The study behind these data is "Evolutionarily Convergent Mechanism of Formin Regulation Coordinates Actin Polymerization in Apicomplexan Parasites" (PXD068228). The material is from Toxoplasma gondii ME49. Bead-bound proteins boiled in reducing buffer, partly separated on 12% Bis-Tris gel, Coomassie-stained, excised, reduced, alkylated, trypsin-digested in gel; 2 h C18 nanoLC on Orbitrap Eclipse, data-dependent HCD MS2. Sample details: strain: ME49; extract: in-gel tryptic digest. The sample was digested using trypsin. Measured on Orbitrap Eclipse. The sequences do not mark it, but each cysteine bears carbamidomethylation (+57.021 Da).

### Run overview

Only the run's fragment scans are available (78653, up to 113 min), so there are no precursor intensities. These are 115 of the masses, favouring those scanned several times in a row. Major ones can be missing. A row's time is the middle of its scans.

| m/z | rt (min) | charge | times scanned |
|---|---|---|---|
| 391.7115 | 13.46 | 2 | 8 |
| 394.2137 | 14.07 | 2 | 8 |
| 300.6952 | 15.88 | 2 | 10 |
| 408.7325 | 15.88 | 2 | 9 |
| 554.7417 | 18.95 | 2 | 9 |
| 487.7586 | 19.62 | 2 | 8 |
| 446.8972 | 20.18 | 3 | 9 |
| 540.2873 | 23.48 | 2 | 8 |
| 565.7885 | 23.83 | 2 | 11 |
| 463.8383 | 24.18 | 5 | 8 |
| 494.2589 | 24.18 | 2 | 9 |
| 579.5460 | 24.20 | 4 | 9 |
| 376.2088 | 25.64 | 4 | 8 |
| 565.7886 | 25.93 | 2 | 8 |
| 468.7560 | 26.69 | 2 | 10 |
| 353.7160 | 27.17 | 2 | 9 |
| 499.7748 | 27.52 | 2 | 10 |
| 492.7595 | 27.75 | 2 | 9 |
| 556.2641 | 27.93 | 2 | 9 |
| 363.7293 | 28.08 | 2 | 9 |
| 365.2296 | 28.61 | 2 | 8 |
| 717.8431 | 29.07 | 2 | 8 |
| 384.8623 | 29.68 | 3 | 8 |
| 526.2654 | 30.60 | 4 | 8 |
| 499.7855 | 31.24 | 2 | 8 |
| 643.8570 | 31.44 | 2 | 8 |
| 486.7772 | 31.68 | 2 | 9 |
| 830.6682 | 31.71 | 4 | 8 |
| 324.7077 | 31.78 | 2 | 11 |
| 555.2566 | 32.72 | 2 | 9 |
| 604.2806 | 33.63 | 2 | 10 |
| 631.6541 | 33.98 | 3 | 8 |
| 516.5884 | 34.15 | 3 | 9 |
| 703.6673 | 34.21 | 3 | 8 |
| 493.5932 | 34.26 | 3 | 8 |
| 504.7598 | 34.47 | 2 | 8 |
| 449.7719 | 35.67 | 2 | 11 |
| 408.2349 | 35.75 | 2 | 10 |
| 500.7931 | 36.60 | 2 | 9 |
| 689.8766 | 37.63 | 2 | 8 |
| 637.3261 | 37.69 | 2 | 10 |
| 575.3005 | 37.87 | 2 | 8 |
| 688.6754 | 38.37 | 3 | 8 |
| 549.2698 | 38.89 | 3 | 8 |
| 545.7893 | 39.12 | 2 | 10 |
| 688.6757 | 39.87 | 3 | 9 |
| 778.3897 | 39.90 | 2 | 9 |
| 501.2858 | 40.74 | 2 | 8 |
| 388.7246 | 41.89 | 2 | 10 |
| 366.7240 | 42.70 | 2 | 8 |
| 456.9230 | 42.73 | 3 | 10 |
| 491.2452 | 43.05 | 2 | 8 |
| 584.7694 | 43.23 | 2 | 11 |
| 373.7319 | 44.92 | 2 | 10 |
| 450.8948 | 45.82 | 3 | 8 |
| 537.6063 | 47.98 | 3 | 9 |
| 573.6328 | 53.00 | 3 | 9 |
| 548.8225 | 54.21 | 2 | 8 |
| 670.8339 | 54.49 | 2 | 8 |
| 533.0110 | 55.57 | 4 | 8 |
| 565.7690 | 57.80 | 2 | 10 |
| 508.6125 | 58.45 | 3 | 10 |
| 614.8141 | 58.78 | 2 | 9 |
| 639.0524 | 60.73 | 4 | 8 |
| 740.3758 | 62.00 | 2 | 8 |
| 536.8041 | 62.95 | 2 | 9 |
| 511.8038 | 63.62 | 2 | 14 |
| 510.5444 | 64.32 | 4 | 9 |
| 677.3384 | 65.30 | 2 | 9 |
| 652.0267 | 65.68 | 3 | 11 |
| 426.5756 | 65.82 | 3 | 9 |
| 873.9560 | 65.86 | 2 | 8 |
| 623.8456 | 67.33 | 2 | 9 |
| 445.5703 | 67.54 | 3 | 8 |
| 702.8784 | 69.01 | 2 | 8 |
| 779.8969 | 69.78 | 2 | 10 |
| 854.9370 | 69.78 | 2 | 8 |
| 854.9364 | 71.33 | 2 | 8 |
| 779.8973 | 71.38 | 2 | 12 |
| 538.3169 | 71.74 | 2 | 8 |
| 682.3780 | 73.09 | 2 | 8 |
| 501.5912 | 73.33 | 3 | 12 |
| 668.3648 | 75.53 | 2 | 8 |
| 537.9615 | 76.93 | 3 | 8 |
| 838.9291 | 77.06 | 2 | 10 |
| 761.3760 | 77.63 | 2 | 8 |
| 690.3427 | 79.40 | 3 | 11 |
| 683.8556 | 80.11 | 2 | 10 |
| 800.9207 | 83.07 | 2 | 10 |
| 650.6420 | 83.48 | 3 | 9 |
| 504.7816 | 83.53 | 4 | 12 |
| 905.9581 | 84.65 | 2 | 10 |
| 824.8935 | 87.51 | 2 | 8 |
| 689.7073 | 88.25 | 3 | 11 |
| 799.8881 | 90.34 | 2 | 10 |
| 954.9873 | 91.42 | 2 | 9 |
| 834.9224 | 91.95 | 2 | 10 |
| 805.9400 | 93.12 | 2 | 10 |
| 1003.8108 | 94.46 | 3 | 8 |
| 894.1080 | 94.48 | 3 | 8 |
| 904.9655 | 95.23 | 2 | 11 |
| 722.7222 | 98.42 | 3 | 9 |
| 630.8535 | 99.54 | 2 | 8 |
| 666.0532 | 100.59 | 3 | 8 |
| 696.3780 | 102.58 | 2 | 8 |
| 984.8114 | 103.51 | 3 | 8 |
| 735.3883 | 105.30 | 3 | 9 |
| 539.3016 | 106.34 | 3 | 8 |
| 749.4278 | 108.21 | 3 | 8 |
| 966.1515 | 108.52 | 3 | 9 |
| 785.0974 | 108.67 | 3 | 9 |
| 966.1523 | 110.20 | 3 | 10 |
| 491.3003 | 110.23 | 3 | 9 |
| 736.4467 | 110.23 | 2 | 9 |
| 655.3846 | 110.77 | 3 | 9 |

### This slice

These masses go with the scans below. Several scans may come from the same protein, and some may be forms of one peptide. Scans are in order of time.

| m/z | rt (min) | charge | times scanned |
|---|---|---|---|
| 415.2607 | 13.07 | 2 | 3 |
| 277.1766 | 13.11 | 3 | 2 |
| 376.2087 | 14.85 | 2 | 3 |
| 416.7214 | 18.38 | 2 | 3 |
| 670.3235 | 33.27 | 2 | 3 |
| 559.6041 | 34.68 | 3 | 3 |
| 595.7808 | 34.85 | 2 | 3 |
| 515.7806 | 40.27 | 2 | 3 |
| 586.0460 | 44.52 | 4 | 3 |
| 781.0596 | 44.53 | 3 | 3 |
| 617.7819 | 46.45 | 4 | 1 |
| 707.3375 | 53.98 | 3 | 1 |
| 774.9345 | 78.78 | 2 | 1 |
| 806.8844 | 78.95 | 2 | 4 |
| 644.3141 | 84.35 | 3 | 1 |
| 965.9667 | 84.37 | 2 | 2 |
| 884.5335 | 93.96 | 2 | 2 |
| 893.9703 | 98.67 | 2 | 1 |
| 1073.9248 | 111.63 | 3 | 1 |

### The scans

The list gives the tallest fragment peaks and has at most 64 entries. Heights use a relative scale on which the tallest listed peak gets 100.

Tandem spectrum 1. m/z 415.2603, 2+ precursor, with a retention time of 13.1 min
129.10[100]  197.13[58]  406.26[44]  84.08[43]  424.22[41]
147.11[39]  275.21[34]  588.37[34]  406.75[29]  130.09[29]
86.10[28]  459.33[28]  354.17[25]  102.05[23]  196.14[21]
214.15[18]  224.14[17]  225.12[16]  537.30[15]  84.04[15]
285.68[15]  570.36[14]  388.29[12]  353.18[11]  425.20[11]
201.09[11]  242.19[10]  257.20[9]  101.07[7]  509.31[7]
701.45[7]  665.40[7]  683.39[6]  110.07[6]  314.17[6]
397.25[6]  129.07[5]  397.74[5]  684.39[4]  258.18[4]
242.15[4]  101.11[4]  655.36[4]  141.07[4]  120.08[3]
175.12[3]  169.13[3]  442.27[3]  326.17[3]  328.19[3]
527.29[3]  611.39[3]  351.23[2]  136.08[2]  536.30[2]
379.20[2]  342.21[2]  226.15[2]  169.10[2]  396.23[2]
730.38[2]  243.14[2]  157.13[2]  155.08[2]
Ranking: {"QLEAIKK": "99%"}
Protein: MAG1 (MAG1, S8F4K6)
Peak annotations: 129.10 -> y1-H2O; 406.26 -> precursor-H2O++; 84.08 -> imm. K-NH3; 424.22 -> b4-H2O; 147.11 -> y1; 275.21 -> y2; 588.37 -> y5; 406.75 -> precursor-NH3++; 130.09 -> y1-NH3; 86.10 -> imm. L/I; 459.33 -> y4; 354.17 -> b3-NH3; 102.05 -> imm. E; 214.15 -> a2; 224.14 -> b2-H2O; 225.12 -> b2-NH3; 537.30 -> b5-H2O; 84.04 -> imm. E-H2O; 285.68 -> y5-H2O++; 570.36 -> y5-H2O; 388.29 -> y3; 353.18 -> b3-H2O; 425.20 -> b4-NH3; 201.09 -> int. EA; 242.19 -> int. IK; 257.20 -> y2-H2O; 101.07 -> a1; 701.45 -> y6; 665.40 -> b6-H2O; 314.17 -> int. LEA; 258.18 -> y2-NH3; 242.15 -> b2; 101.11 -> imm. K; 442.27 -> int. EAIK; 351.23 -> y6++; 342.21 -> b6++; 243.14 -> int. LE

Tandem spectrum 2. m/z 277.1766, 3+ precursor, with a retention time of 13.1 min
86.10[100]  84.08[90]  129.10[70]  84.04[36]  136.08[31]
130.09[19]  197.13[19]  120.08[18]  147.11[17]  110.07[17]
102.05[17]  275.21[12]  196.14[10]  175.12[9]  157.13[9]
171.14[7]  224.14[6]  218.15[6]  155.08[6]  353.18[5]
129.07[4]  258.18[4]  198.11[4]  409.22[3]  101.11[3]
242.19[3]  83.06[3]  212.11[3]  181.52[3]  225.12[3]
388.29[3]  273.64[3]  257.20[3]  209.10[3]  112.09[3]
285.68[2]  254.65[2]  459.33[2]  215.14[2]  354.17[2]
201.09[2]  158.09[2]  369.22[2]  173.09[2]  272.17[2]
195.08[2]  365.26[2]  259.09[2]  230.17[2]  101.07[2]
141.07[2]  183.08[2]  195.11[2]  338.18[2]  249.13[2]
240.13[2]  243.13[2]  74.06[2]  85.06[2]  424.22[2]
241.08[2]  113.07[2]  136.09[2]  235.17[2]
Same neutral mass as scan 1, in a different charge state and at about the same time. Recurring here: that scan's y1, y2, y3 and y4.
Ranking: {"QLEAIKK": "99%"}
Protein: MAG1 (MAG1, S8F4K6)
Peak annotations: 86.10 -> imm. L/I; 84.08 -> imm. K-NH3; 129.10 -> y1-H2O; 84.04 -> imm. E-H2O; 130.09 -> y1-NH3; 147.11 -> y1; 102.05 -> imm. E; 275.21 -> y2; 224.14 -> b2-H2O; 353.18 -> b3-H2O; 258.18 -> y2-NH3; 101.11 -> imm. K; 225.12 -> b2-NH3; 388.29 -> y3; 257.20 -> y2-H2O; 285.68 -> y5-H2O++; 459.33 -> y4; 354.17 -> b3-NH3; 230.17 -> y4++; 101.07 -> a1; 74.06 -> y1++; 424.22 -> b4-H2O

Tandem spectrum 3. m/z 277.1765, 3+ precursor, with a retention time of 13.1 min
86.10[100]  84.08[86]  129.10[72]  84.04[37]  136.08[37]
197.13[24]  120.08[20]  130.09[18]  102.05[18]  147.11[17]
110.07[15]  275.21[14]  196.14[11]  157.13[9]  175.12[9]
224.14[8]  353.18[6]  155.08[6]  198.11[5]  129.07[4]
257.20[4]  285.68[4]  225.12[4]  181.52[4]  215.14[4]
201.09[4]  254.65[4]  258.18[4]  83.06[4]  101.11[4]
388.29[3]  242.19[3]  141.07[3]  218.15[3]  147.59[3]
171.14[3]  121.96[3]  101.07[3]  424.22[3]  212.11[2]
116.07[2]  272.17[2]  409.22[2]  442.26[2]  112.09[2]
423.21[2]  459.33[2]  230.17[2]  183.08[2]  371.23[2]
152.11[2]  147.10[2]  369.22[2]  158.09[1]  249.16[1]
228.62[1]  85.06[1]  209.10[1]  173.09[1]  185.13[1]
The same precursor as scan 2 and at about the same time. Shared peaks include scan 2's y1, y2, y3, y4 and y4++.
Ranking: {"QLEAIKK": "95%"}
Protein: MAG1 (MAG1, S8F4K6)
Peak annotations: 86.10 -> imm. L/I; 84.08 -> imm. K-NH3; 129.10 -> y1-H2O; 84.04 -> imm. E-H2O; 130.09 -> y1-NH3; 102.05 -> imm. E; 147.11 -> y1; 275.21 -> y2; 224.14 -> b2-H2O; 353.18 -> b3-H2O; 257.20 -> y2-H2O; 285.68 -> y5-H2O++; 225.12 -> b2-NH3; 258.18 -> y2-NH3; 101.11 -> imm. K; 388.29 -> y3; 101.07 -> a1; 424.22 -> b4-H2O; 442.26 -> int. EAIK; 459.33 -> y4; 230.17 -> y4++

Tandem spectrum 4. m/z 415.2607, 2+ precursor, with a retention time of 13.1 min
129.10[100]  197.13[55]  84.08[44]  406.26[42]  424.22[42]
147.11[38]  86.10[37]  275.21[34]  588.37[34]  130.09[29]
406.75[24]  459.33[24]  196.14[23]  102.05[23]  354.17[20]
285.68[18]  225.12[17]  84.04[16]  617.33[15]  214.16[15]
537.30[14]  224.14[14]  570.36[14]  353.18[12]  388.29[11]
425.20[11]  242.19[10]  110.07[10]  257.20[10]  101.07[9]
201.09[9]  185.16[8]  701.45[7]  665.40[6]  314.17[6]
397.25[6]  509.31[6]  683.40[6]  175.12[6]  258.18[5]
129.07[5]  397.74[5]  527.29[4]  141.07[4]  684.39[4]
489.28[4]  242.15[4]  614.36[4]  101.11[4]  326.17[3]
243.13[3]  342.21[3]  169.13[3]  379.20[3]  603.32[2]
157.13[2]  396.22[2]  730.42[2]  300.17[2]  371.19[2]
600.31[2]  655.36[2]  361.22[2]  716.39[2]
The same precursor as scan 1 and at about the same time. Shared peaks include scan 1's b2, b6++, y1, y2, y3, y4, y5 and y6.
Ranking: {"QLEAIKK": "99%"}
Protein: MAG1 (MAG1, S8F4K6)
Peak annotations: 129.10 -> y1-H2O; 84.08 -> imm. K-NH3; 406.26 -> precursor-H2O++; 424.22 -> b4-H2O; 147.11 -> y1; 86.10 -> imm. L/I; 275.21 -> y2; 588.37 -> y5; 130.09 -> y1-NH3; 406.75 -> precursor-NH3++; 459.33 -> y4; 102.05 -> imm. E; 354.17 -> b3-NH3; 285.68 -> y5-H2O++; 225.12 -> b2-NH3; 84.04 -> imm. E-H2O; 214.16 -> a2; 537.30 -> b5-H2O; 224.14 -> b2-H2O; 570.36 -> y5-H2O; 353.18 -> b3-H2O; 388.29 -> y3; 425.20 -> b4-NH3; 242.19 -> int. IK; 257.20 -> y2-H2O; 101.07 -> a1; 201.09 -> int. EA; 701.45 -> y6; 665.40 -> b6-H2O; 314.17 -> int. LEA; 258.18 -> y2-NH3; 242.15 -> b2; 101.11 -> imm. K; 243.13 -> int. LE; 342.21 -> b6++; 371.19 -> b3

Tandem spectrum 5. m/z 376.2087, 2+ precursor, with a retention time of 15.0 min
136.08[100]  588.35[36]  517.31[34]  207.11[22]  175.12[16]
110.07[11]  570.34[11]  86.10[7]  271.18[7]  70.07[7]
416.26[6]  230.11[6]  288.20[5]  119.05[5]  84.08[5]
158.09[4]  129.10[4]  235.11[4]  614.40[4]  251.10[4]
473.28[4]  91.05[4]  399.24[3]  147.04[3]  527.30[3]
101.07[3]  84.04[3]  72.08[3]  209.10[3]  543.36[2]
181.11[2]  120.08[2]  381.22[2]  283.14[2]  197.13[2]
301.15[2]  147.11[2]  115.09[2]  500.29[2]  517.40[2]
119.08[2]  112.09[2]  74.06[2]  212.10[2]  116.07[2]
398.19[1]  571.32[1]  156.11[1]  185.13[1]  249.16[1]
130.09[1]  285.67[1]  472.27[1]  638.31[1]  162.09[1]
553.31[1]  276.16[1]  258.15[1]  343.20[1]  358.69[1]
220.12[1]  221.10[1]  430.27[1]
Ranking: unassigned

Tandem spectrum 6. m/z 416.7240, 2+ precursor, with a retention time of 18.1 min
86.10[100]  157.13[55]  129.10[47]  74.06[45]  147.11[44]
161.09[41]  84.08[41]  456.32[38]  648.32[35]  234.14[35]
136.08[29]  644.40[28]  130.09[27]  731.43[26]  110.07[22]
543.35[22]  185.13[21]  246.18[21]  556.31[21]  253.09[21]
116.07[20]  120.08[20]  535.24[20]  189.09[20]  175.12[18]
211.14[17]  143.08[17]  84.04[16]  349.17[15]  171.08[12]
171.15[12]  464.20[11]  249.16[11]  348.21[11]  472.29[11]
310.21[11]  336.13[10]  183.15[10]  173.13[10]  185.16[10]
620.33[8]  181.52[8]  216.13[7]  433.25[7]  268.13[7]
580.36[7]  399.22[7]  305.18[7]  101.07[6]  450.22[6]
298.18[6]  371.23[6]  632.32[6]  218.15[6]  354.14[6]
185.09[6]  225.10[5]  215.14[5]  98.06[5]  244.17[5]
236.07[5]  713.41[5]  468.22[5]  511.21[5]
Ranking: {"ALLADDSK": "99%"}
Protein: Uncharacterized protein (TGME49_211460, A0A125YMI0)
Peak annotations: 86.10 -> imm. L/I; 157.13 -> a2; 129.10 -> y1-H2O; 147.11 -> y1; 84.08 -> imm. K-NH3; 648.32 -> y6; 234.14 -> y2; 130.09 -> y1-NH3; 185.13 -> b2; 535.24 -> y5; 349.17 -> y3; 464.20 -> y4; 216.13 -> y2-H2O

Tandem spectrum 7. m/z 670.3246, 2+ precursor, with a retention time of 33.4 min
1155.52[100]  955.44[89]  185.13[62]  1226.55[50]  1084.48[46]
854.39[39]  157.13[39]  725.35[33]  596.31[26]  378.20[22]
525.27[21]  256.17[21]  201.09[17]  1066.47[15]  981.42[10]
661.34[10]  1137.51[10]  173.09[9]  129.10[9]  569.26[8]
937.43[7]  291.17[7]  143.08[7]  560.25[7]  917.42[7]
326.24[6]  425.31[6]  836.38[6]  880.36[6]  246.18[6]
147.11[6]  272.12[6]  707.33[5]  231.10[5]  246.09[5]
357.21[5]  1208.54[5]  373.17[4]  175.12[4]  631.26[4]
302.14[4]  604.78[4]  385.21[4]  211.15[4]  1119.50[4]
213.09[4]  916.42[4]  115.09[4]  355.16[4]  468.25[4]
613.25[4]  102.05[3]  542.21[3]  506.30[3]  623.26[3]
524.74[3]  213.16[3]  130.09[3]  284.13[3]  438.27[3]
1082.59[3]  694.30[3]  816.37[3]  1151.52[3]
Ranking: {"IAAETEEAFSGSK": "99%"}
Protein: Uncharacterized protein (TGME49_211460, A0A125YMI0)
Peak annotations: 1155.52 -> y11; 955.44 -> y9; 185.13 -> b2; 1226.55 -> y12; 1084.48 -> y10; 854.39 -> y8; 157.13 -> a2; 725.35 -> y7; 596.31 -> y6; 378.20 -> y4; 525.27 -> y5; 256.17 -> b3; 201.09 -> int. AE; 1066.47 -> y10-H2O; 1137.51 -> y11-H2O; 173.09 -> int. AE-CO; 129.10 -> y1-H2O; 569.26 -> y11-H2O++; 937.43 -> y9-H2O; 291.17 -> y3; 143.08 -> int. AA; 836.38 -> y8-H2O; 147.11 -> y1; 272.12 -> int. AAE; 707.33 -> y7-H2O; 231.10 -> int. ET; 357.21 -> a4; 1208.54 -> y12-H2O; 373.17 -> int. AAET; 302.14 -> int. AET; 604.78 -> y12-H2O++; 385.21 -> b4; 213.09 -> int. ET-H2O; 115.09 -> int. AA-CO; 468.25 -> b5-H2O; 102.05 -> imm. E; 130.09 -> y1-NH3; 284.13 -> int. AET-H2O

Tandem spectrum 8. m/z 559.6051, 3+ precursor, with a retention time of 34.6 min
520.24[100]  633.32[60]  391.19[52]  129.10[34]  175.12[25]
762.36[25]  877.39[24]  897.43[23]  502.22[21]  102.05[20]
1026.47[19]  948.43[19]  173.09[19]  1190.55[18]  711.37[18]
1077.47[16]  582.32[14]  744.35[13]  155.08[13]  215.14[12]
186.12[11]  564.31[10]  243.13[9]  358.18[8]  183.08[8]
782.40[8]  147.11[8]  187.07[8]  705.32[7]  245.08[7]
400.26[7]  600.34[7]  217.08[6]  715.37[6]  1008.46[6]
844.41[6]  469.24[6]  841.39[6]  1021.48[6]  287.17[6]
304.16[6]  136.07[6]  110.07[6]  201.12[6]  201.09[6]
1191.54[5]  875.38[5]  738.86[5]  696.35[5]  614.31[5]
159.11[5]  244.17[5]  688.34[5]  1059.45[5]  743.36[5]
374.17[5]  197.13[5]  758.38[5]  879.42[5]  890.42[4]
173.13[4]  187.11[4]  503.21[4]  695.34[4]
Ranking: {"EATGKLEADELESER": "99%"}
Protein: MAG1 (MAG1, S8F4K6)
Peak annotations: 520.24 -> y4; 633.32 -> y5; 391.19 -> y3; 175.12 -> y1; 762.36 -> y6; 877.39 -> y7; 897.43 -> b9-H2O; 502.22 -> y4-H2O; 102.05 -> a1; 1026.47 -> b10-H2O; 948.43 -> y8; 173.09 -> a2; 1190.55 -> y10; 711.37 -> b7-H2O; 1077.47 -> y9; 582.32 -> b6-H2O; 744.35 -> y6-H2O; 215.14 -> int. LE-CO; 186.12 -> int. GK; 243.13 -> int. LE; 183.08 -> b2-H2O; 782.40 -> b8-H2O; 187.07 -> int. AD; 245.08 -> int. DE; 400.26 -> int. TGKL; 600.34 -> b6; 217.08 -> int. ES; 469.24 -> b5-H2O; 287.17 -> int. TGK; 304.16 -> y2; 201.09 -> b2; 738.86 -> y13++; 688.34 -> y12++; 1059.45 -> y9-H2O; 374.17 -> y3-NH3; 503.21 -> y4-NH3

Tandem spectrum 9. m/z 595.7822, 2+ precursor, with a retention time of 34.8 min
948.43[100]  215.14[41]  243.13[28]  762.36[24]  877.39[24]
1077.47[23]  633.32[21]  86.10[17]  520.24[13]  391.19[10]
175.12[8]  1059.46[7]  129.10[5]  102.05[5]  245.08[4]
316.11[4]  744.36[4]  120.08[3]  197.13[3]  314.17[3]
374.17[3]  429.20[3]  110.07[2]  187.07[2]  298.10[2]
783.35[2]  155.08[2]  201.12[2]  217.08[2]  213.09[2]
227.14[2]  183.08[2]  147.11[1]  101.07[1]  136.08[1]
Compared with scan 8, this peptide measures about 486.24 Da lighter. Shared peaks include that scan's y1, y3, y4, y5, y6, y7, y8 and y9.
Ranking: {"LEADELESER": "99%"}
Protein: MAG1 (MAG1, S8F4K6)
Peak annotations: 948.43 -> y8; 215.14 -> a2; 243.13 -> b2; 762.36 -> y6; 877.39 -> y7; 1077.47 -> y9; 633.32 -> y5; 86.10 -> imm. L/I; 520.24 -> y4; 391.19 -> y3; 175.12 -> y1; 1059.46 -> y9-H2O; 102.05 -> imm. E; 245.08 -> int. DE; 316.11 -> int. EAD; 744.36 -> y6-H2O; 314.17 -> b3; 374.17 -> y3-NH3; 429.20 -> b4; 187.07 -> int. AD; 298.10 -> int. EAD-H2O; 217.08 -> int. ES

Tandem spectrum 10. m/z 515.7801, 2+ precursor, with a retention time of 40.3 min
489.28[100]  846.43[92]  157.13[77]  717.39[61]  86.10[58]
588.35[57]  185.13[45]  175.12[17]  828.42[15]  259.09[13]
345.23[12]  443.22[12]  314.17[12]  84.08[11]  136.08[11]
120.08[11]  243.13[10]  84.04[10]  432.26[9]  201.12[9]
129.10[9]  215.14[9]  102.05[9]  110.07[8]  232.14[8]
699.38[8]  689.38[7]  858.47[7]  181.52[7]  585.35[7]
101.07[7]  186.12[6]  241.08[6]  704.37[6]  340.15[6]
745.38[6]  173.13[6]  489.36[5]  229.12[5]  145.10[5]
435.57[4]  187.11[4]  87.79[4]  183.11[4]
Ranking: {"ALEEVGSLGR": "99%"}
Protein: Uncharacterized protein (TGME49_211460, A0A125YMI0)
Peak annotations: 489.28 -> y5; 846.43 -> y8; 157.13 -> a2; 717.39 -> y7; 86.10 -> imm. L/I; 588.35 -> y6; 185.13 -> b2; 175.12 -> y1; 828.42 -> y8-H2O; 259.09 -> int. EE; 345.23 -> y3; 443.22 -> b4; 314.17 -> b3; 243.13 -> int. LE; 84.04 -> imm. E-H2O; 432.26 -> y4; 201.12 -> int. SL; 215.14 -> int. LE-CO; 102.05 -> imm. E; 232.14 -> y2; 699.38 -> y7-H2O; 241.08 -> int. EE-H2O; 173.13 -> int. SL-CO; 183.11 -> int. SL-H2O

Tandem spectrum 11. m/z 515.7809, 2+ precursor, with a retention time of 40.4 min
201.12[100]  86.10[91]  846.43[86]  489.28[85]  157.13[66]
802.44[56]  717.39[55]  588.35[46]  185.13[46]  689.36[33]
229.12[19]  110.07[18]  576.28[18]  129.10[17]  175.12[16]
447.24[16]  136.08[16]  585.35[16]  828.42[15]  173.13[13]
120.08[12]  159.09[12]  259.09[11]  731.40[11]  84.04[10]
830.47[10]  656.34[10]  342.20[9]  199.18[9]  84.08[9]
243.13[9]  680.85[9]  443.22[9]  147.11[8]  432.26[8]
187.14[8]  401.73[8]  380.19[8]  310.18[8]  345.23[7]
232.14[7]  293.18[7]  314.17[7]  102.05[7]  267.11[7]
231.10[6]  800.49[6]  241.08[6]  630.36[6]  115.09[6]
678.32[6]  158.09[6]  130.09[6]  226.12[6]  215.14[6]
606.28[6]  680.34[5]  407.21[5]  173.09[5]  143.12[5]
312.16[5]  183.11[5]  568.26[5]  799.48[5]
The same precursor as scan 10 and at about the same time. Shared peaks include that scan's y1, y2, y3, y4, y5, y6, y7 and y8.
Ranking: {"ALEEVGSLGR": "99%"}
Protein: Uncharacterized protein (TGME49_211460, A0A125YMI0)
Peak annotations: 201.12 -> int. SL; 86.10 -> imm. L/I; 846.43 -> y8; 489.28 -> y5; 157.13 -> a2; 717.39 -> y7; 588.35 -> y6; 185.13 -> b2; 229.12 -> int. EV; 175.12 -> y1; 828.42 -> y8-H2O; 173.13 -> int. SL-CO; 259.09 -> int. EE; 84.04 -> imm. E-H2O; 243.13 -> int. LE; 443.22 -> b4; 432.26 -> y4; 345.23 -> y3; 232.14 -> y2; 314.17 -> b3; 102.05 -> imm. E; 231.10 -> int. EE-CO; 241.08 -> int. EE-H2O; 158.09 -> y1-NH3; 215.14 -> int. LE-CO; 183.11 -> int. SL-H2O

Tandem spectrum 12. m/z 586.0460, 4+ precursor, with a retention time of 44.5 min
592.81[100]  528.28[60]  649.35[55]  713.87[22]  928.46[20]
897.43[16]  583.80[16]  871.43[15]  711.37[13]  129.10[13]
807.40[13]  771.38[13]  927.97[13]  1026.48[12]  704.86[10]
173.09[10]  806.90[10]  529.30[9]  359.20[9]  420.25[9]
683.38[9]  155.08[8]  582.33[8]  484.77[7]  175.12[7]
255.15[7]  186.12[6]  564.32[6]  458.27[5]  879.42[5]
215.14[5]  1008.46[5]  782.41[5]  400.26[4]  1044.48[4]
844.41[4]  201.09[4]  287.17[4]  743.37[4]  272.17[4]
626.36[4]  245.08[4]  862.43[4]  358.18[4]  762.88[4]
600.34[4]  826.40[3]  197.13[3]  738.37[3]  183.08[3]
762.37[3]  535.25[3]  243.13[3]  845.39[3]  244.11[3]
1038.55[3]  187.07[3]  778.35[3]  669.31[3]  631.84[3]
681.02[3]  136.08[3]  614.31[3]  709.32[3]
Relative to scan 8, this peptide measures about 664.36 Da heavier. The peaks in common include that scan's b2, b6 and y1.
Ranking: {"EATGKLEADELESERGPAVSPR": "99%"}
Protein: MAG1 (MAG1, S8F4K6)
Peak annotations: 592.81 -> y11++; 528.28 -> y10++; 649.35 -> y12++; 713.87 -> y13++; 928.46 -> y17++ isotope; 897.43 -> b9-H2O; 583.80 -> y11-H2O++; 871.43 -> y16++; 711.37 -> b7-H2O; 807.40 -> y15++ isotope; 771.38 -> y14++; 927.97 -> y17++; 1026.48 -> b10-H2O; 704.86 -> y13-H2O++; 173.09 -> a2; 806.90 -> y15++; 359.20 -> y3; 420.25 -> y8++; 683.38 -> y7; 155.08 -> int. GP; 582.33 -> b6-H2O; 484.77 -> y9++; 175.12 -> y1; 255.15 -> y2-NH3; 186.12 -> int. GK; 458.27 -> y4; 215.14 -> int. LE-CO; 782.41 -> b8-H2O; 400.26 -> int. TGKL; 1044.48 -> b10; 201.09 -> b2; 287.17 -> int. TGK; 272.17 -> y2; 626.36 -> y6; 245.08 -> int. DE; 862.43 -> y16-H2O++; 762.88 -> y14-NH3++; 600.34 -> b6; 183.08 -> b2-H2O; 762.37 -> y14-H2O++; 243.13 -> int. LE; 187.07 -> int. AD

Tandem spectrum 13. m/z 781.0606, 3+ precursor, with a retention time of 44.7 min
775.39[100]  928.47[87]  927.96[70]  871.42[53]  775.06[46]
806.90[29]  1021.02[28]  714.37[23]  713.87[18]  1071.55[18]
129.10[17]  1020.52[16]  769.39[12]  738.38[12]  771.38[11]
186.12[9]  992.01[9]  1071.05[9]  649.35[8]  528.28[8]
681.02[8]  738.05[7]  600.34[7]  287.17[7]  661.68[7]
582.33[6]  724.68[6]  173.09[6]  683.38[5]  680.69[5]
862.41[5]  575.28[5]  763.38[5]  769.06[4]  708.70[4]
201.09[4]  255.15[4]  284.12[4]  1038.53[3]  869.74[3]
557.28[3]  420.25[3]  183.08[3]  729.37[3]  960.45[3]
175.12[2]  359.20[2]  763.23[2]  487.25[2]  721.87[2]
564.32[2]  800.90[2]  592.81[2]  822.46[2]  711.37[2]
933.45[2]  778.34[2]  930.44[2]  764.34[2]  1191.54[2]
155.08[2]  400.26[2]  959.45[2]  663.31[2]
The same neutral mass as scan 12, at another charge and at about the same time. Recurring here: that scan's y10++, y11++, y12++, y13++, y14++, y15++, y16++ and y17++.
Ranking: {"EATGKLEADELESERGPAVSPR": "99%"}
Protein: MAG1 (MAG1, S8F4K6)
Peak annotations: 775.39 -> precursor-NH3+++; 928.47 -> y17++ isotope; 927.96 -> y17++; 871.42 -> y16++; 775.06 -> precursor-H2O+++; 806.90 -> y15++; 1021.02 -> y19++ isotope; 714.37 -> y20+++; 713.87 -> y13++; 1071.55 -> y20++ isotope; 1020.52 -> y19++; 738.38 -> y21+++ isotope; 771.38 -> y14++; 186.12 -> int. GK; 992.01 -> y18++; 1071.05 -> y20++; 649.35 -> y12++; 528.28 -> y10++; 681.02 -> y19+++ isotope; 738.05 -> y21+++; 600.34 -> b6; 287.17 -> int. TGK; 582.33 -> b6-H2O; 173.09 -> a2; 683.38 -> y7; 680.69 -> y19+++; 862.41 -> y16-H2O++; 201.09 -> b2; 255.15 -> y2-NH3; 284.12 -> b3-H2O; 1038.53 -> y10-NH3; 420.25 -> y8++; 183.08 -> b2-H2O; 729.37 -> b7; 175.12 -> y1; 359.20 -> y3; 487.25 -> b5; 592.81 -> y11++; 822.46 -> y8-NH3; 711.37 -> b7-H2O; 933.45 -> b18-H2O++; 155.08 -> int. GP; 400.26 -> int. TGKL

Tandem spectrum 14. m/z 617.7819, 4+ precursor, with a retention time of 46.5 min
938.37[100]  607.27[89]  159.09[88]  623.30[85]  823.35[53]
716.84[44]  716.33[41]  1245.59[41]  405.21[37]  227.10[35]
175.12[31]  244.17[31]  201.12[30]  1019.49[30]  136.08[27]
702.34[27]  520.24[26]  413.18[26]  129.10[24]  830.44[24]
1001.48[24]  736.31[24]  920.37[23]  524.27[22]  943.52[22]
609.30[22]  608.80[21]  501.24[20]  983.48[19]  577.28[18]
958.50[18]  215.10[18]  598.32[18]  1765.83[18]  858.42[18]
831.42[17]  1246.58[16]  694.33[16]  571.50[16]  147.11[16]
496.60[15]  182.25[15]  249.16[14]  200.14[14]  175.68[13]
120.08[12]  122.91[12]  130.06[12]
Ranking: {"GETVHGHLSTPEWVDSESDTER": "99%"}
Protein: Uncharacterized protein (TGME49_211460, A0A125YMI0)
Peak annotations: 938.37 -> y8; 607.27 -> y5; 159.09 -> imm. W; 623.30 -> b12++; 823.35 -> y7; 716.84 -> b13++ isotope; 716.33 -> b13++; 1245.59 -> b12; 405.21 -> y3; 227.10 -> int. PE; 175.12 -> y1; 201.12 -> int. TV; 1019.49 -> b10; 520.24 -> y4; 413.18 -> int. PEW; 1001.48 -> b10-H2O; 736.31 -> y6; 920.37 -> y8-H2O; 501.24 -> b10-H2O++; 215.10 -> int. VD; 831.42 -> b8

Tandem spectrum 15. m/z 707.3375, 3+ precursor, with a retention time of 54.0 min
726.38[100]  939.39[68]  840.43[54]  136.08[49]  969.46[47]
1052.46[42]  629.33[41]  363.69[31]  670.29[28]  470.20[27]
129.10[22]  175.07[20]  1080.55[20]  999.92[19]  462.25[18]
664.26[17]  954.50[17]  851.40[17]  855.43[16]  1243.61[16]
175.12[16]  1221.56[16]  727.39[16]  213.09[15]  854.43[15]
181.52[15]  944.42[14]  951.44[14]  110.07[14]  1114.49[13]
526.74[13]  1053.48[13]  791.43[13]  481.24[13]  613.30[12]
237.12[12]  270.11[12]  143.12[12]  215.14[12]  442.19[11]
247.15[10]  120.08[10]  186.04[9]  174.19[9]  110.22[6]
Ranking: {"ASHSTDAGPDLVENPPEIDR": "90%"}
Protein: Uncharacterized protein (TGME49_211460, A0A125YMI0)
Peak annotations: 726.38 -> y6; 939.39 -> b10; 840.43 -> y7; 969.46 -> y8; 1052.46 -> b11; 629.33 -> y5; 363.69 -> y6++; 670.29 -> b7; 470.20 -> b10++; 175.12 -> y1; 213.09 -> int. PD; 951.44 -> y8-H2O; 110.07 -> imm. H; 526.74 -> b11++; 270.11 -> int. GPD

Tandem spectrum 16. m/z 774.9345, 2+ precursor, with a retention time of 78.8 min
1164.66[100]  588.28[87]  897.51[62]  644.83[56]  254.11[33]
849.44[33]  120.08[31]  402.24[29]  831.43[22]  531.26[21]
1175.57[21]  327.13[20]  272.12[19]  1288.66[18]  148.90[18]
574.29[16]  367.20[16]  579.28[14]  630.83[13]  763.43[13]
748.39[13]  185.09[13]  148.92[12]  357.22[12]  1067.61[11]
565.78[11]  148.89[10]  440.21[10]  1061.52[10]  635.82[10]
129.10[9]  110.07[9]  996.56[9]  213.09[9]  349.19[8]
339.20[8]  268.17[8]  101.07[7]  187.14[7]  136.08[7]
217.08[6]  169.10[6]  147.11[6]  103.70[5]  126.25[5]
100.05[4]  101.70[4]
Ranking: {"SPSLPAVPVEGLPGTK": "99%"}
Protein: Uncharacterized protein (TGME49_211460, A0A125YMI0)
Peak annotations: 1164.66 -> y12; 897.51 -> y9; 254.11 -> b3-H2O; 402.24 -> y4; 272.12 -> b3; 367.20 -> b4-H2O; 185.09 -> b2; 1067.61 -> y11; 129.10 -> y1-H2O; 268.17 -> int. PAV; 147.11 -> y1

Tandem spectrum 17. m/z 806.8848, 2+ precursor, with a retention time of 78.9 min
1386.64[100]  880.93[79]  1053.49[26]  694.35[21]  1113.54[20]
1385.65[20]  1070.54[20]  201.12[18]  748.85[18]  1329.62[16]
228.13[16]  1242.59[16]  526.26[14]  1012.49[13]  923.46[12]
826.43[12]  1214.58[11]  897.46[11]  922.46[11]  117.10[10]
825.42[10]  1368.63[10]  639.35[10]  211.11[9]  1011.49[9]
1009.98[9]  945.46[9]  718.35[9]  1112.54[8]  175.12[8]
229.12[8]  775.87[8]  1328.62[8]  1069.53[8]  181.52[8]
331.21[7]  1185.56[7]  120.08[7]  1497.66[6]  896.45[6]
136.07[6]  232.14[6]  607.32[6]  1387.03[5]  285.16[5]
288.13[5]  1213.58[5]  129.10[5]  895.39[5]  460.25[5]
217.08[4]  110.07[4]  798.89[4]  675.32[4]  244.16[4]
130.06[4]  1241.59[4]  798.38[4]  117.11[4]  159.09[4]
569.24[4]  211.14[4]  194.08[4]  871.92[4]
Ranking: {"VQGSGDFDISFEVGR": "99%"}
Protein: MAG1 (MAG1, S8F4K6)
Peak annotations: 694.35 -> y6; 1385.65 -> y13; 748.85 -> y14-NH3++; 228.13 -> b2; 526.26 -> y9-H2O++; 923.46 -> y8 isotope; 922.46 -> y8; 1368.63 -> y13-NH3; 211.11 -> b2-NH3; 175.12 -> y1; 1328.62 -> y12; 1069.53 -> y9; 331.21 -> y3; 120.08 -> imm. F; 232.14 -> y2; 607.32 -> y5; 285.16 -> b3; 460.25 -> y4; 798.89 -> precursor-NH3++ isotope; 1241.59 -> y11; 798.38 -> precursor-NH3++
Probably co-isolated: DLGNTTDAWISTYR, charge 2, m/z 806.88; its peaks: 229.12 -> b2; 639.35 -> y5; 825.42 -> y6; 1011.49 -> y8; 1112.54 -> y9

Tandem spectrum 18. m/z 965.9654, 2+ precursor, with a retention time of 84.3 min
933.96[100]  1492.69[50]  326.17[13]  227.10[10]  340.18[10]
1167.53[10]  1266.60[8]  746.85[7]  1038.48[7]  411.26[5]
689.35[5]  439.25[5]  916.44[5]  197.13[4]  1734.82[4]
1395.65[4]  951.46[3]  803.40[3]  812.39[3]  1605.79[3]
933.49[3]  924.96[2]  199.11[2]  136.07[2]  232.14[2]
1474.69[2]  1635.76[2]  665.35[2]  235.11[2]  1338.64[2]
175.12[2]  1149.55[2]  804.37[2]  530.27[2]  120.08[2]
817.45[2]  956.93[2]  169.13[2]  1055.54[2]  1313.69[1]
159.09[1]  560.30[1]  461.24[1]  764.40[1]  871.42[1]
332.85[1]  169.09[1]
Ranking: {"VPELPEVESFDEVGTGAR": "90%"}
Protein: MAG1 (MAG1, S8F4K6)
Peak annotations: 1492.69 -> y14; 326.17 -> b3; 227.10 -> int. PE; 340.18 -> int. PEL; 1167.53 -> y11; 1266.60 -> y12; 746.85 -> y14++; 1038.48 -> y10; 411.26 -> a4; 689.35 -> y7; 439.25 -> b4; 916.44 -> y17++; 197.13 -> b2; 1734.82 -> y16; 1395.65 -> y13; 951.46 -> y9; 803.40 -> y15++; 1605.79 -> y15; 199.11 -> int. PE-CO; 1474.69 -> y14-H2O; 665.35 -> b6; 235.11 -> int. SF; 175.12 -> y1; 804.37 -> y8; 120.08 -> imm. F; 169.13 -> a2; 461.24 -> y5

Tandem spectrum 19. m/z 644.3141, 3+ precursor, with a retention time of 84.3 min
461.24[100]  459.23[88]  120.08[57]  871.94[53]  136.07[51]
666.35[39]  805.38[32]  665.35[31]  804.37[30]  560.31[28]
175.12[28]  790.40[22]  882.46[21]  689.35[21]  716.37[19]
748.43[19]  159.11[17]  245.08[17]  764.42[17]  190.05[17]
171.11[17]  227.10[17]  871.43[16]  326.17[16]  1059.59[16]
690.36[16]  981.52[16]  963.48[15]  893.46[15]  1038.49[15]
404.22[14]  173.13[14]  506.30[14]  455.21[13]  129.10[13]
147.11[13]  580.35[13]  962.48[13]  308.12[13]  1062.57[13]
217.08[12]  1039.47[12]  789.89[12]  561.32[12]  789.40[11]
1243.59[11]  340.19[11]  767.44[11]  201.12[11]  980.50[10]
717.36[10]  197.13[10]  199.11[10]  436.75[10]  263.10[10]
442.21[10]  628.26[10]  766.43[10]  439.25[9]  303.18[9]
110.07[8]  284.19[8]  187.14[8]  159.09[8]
Same neutral mass as scan 18, at another charge and at about the same time. The peaks in common include that scan's b3, b4, b6, y1, y5, y7, y8 and y10.
Ranking: {"VPELPEVESFDEVGTGAR": "90%"}
Protein: MAG1 (MAG1, S8F4K6)
Peak annotations: 461.24 -> y5; 120.08 -> imm. F; 665.35 -> b6; 804.37 -> y8; 560.31 -> y6; 175.12 -> y1; 689.35 -> y7; 764.42 -> b7; 326.17 -> b3; 963.48 -> b9-H2O isotope; 893.46 -> b8; 1038.49 -> y10; 404.22 -> y4; 455.21 -> int. PEVE; 962.48 -> b9-H2O; 340.19 -> int. PEL; 980.50 -> b9; 197.13 -> b2; 439.25 -> b4; 303.18 -> y3

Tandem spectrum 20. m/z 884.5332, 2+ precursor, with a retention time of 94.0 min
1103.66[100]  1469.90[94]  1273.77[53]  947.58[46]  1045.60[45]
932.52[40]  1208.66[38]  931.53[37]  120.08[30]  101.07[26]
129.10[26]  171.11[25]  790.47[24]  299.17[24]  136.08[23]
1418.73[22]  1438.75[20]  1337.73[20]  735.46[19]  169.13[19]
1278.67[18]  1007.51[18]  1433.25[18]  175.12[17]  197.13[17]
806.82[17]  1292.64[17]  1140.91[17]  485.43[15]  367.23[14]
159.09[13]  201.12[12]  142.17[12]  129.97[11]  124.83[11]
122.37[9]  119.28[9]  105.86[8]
Ranking: {"AVQPVGIGVLSTTTLLAK": "90%"}
Protein: Uncharacterized protein (TGME49_211460, A0A125YMI0)
Peak annotations: 1103.66 -> y11; 1469.90 -> y15; 1273.77 -> y13; 947.58 -> y9; 101.07 -> imm. Q; 129.10 -> y1-H2O; 171.11 -> b2; 790.47 -> y16-H2O++; 299.17 -> b3; 735.46 -> y15++; 169.13 -> int. PV-CO; 197.13 -> int. PV; 367.23 -> int. PVGI; 201.12 -> y2-NH3

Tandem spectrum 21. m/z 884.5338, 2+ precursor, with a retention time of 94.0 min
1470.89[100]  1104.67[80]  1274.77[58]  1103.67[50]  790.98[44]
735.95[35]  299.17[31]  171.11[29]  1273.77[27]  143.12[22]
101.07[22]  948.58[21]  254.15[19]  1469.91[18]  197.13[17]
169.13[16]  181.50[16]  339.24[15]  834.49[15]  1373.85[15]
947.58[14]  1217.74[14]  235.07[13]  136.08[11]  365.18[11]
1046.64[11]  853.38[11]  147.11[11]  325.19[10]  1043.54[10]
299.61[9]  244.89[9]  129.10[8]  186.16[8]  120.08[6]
Same precursor as scan 20 and at about the same time. Recurring here: that scan's b2, b3, y9, y11, y13 and y15.
Ranking: {"AVQPVGIGVLSTTTLLAK": "90%"}
Protein: Uncharacterized protein (TGME49_211460, A0A125YMI0)
Peak annotations: 1103.67 -> y11; 790.98 -> y16-NH3++; 299.17 -> b3; 171.11 -> b2; 1273.77 -> y13; 143.12 -> a2; 101.07 -> imm. Q; 254.15 -> int. PVG; 1469.91 -> y15; 834.49 -> y8; 947.58 -> y9; 1046.64 -> y10; 147.11 -> y1; 325.19 -> int. VQP; 129.10 -> y1-H2O

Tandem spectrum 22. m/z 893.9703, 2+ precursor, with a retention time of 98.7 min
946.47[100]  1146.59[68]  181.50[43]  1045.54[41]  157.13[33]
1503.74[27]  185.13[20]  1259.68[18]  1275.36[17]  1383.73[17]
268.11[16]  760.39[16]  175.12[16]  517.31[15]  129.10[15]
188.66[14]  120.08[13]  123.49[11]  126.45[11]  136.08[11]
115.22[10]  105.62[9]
Ranking: {"AIVDELTVWQDTLQR": "99%"}
Protein: Uncharacterized protein (TGME49_211460, A0A125YMI0)
Peak annotations: 946.47 -> y7; 1146.59 -> y9; 1045.54 -> y8; 157.13 -> a2; 1503.74 -> y12; 185.13 -> b2; 1259.68 -> y10; 760.39 -> y6; 175.12 -> y1; 517.31 -> y4

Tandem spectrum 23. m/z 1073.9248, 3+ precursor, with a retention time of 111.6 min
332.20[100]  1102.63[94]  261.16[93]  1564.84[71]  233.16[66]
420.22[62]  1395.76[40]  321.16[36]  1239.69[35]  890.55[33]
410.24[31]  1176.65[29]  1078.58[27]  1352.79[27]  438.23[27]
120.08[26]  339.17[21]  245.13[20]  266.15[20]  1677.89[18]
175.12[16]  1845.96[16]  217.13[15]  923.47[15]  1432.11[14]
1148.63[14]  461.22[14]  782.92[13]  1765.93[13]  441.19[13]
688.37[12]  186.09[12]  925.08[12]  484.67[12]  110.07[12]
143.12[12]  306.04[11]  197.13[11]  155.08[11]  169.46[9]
Ranking: {"FIAVPGPSVPVPFFSLPDIHPDQVVYILR": "90%"}
Protein: MAG1 (MAG1, S8F4K6)
Peak annotations: 332.20 -> b3; 1102.63 -> y9; 261.16 -> b2; 1564.84 -> y13; 233.16 -> a2; 1239.69 -> y10; 890.55 -> y7; 1176.65 -> y20++; 1078.58 -> y18++; 1352.79 -> y11; 438.23 -> int. PGPSV; 120.08 -> imm. F; 339.17 -> int. PGPS; 245.13 -> int. PF; 175.12 -> y1; 217.13 -> int. PF-CO; 782.92 -> y13++; 110.07 -> imm. H; 197.13 -> int. VP; 155.08 -> int. PG

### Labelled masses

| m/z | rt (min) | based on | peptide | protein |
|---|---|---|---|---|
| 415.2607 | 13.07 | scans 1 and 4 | QLEAIKK | MAG1 |
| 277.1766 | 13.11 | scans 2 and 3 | QLEAIKK | MAG1 |
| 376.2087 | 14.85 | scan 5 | not assigned | - |
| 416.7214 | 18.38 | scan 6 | ALLADDSK | Uncharacterized protein (A0A125YMI0) |
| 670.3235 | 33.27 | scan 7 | IAAETEEAFSGSK | Uncharacterized protein (A0A125YMI0) |
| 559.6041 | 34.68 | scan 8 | EATGKLEADELESER | MAG1 |
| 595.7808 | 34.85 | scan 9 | LEADELESER | MAG1 |
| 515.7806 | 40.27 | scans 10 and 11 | ALEEVGSLGR | Uncharacterized protein (A0A125YMI0) |
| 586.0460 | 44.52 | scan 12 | EATGKLEADELESERGPAVSPR | MAG1 |
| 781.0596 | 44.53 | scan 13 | EATGKLEADELESERGPAVSPR | MAG1 |
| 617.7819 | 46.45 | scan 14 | GETVHGHLSTPEWVDSESDTER | Uncharacterized protein (A0A125YMI0) |
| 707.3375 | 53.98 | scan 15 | ASHSTDAGPDLVENPPEIDR | Uncharacterized protein (A0A125YMI0) |
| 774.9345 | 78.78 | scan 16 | SPSLPAVPVEGLPGTK | Uncharacterized protein (A0A125YMI0) |
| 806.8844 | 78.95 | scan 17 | VQGSGDFDISFEVGR | MAG1 |
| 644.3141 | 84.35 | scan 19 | VPELPEVESFDEVGTGAR | MAG1 |
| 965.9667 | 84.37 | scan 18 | VPELPEVESFDEVGTGAR | MAG1 |
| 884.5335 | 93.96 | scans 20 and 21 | AVQPVGIGVLSTTTLLAK | Uncharacterized protein (A0A125YMI0) |
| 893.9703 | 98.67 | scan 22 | AIVDELTVWQDTLQR | Uncharacterized protein (A0A125YMI0) |
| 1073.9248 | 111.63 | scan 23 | FIAVPGPSVPVPFFSLPDIHPDQVVYILR | MAG1 |

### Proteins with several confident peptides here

- Scans 1, 2, 3, 4, 8, 9, 12, 13, 17, 18, 19 and 23: 7 peptides of MAG1 (MAG1, S8F4K6). These scans cover residues 33-50, 169-212, 216-222 and 226-247 of its 452 residues.
- Scans 6, 7, 10, 11, 14, 15, 16, 20, 21 and 22: 8 peptides of Uncharacterized protein (TGME49_211460, A0A125YMI0). These scans cover residues 304-321, 323-332, 380-394, 582-601, 735-750, 756-790 and 831-838 of its 982 residues.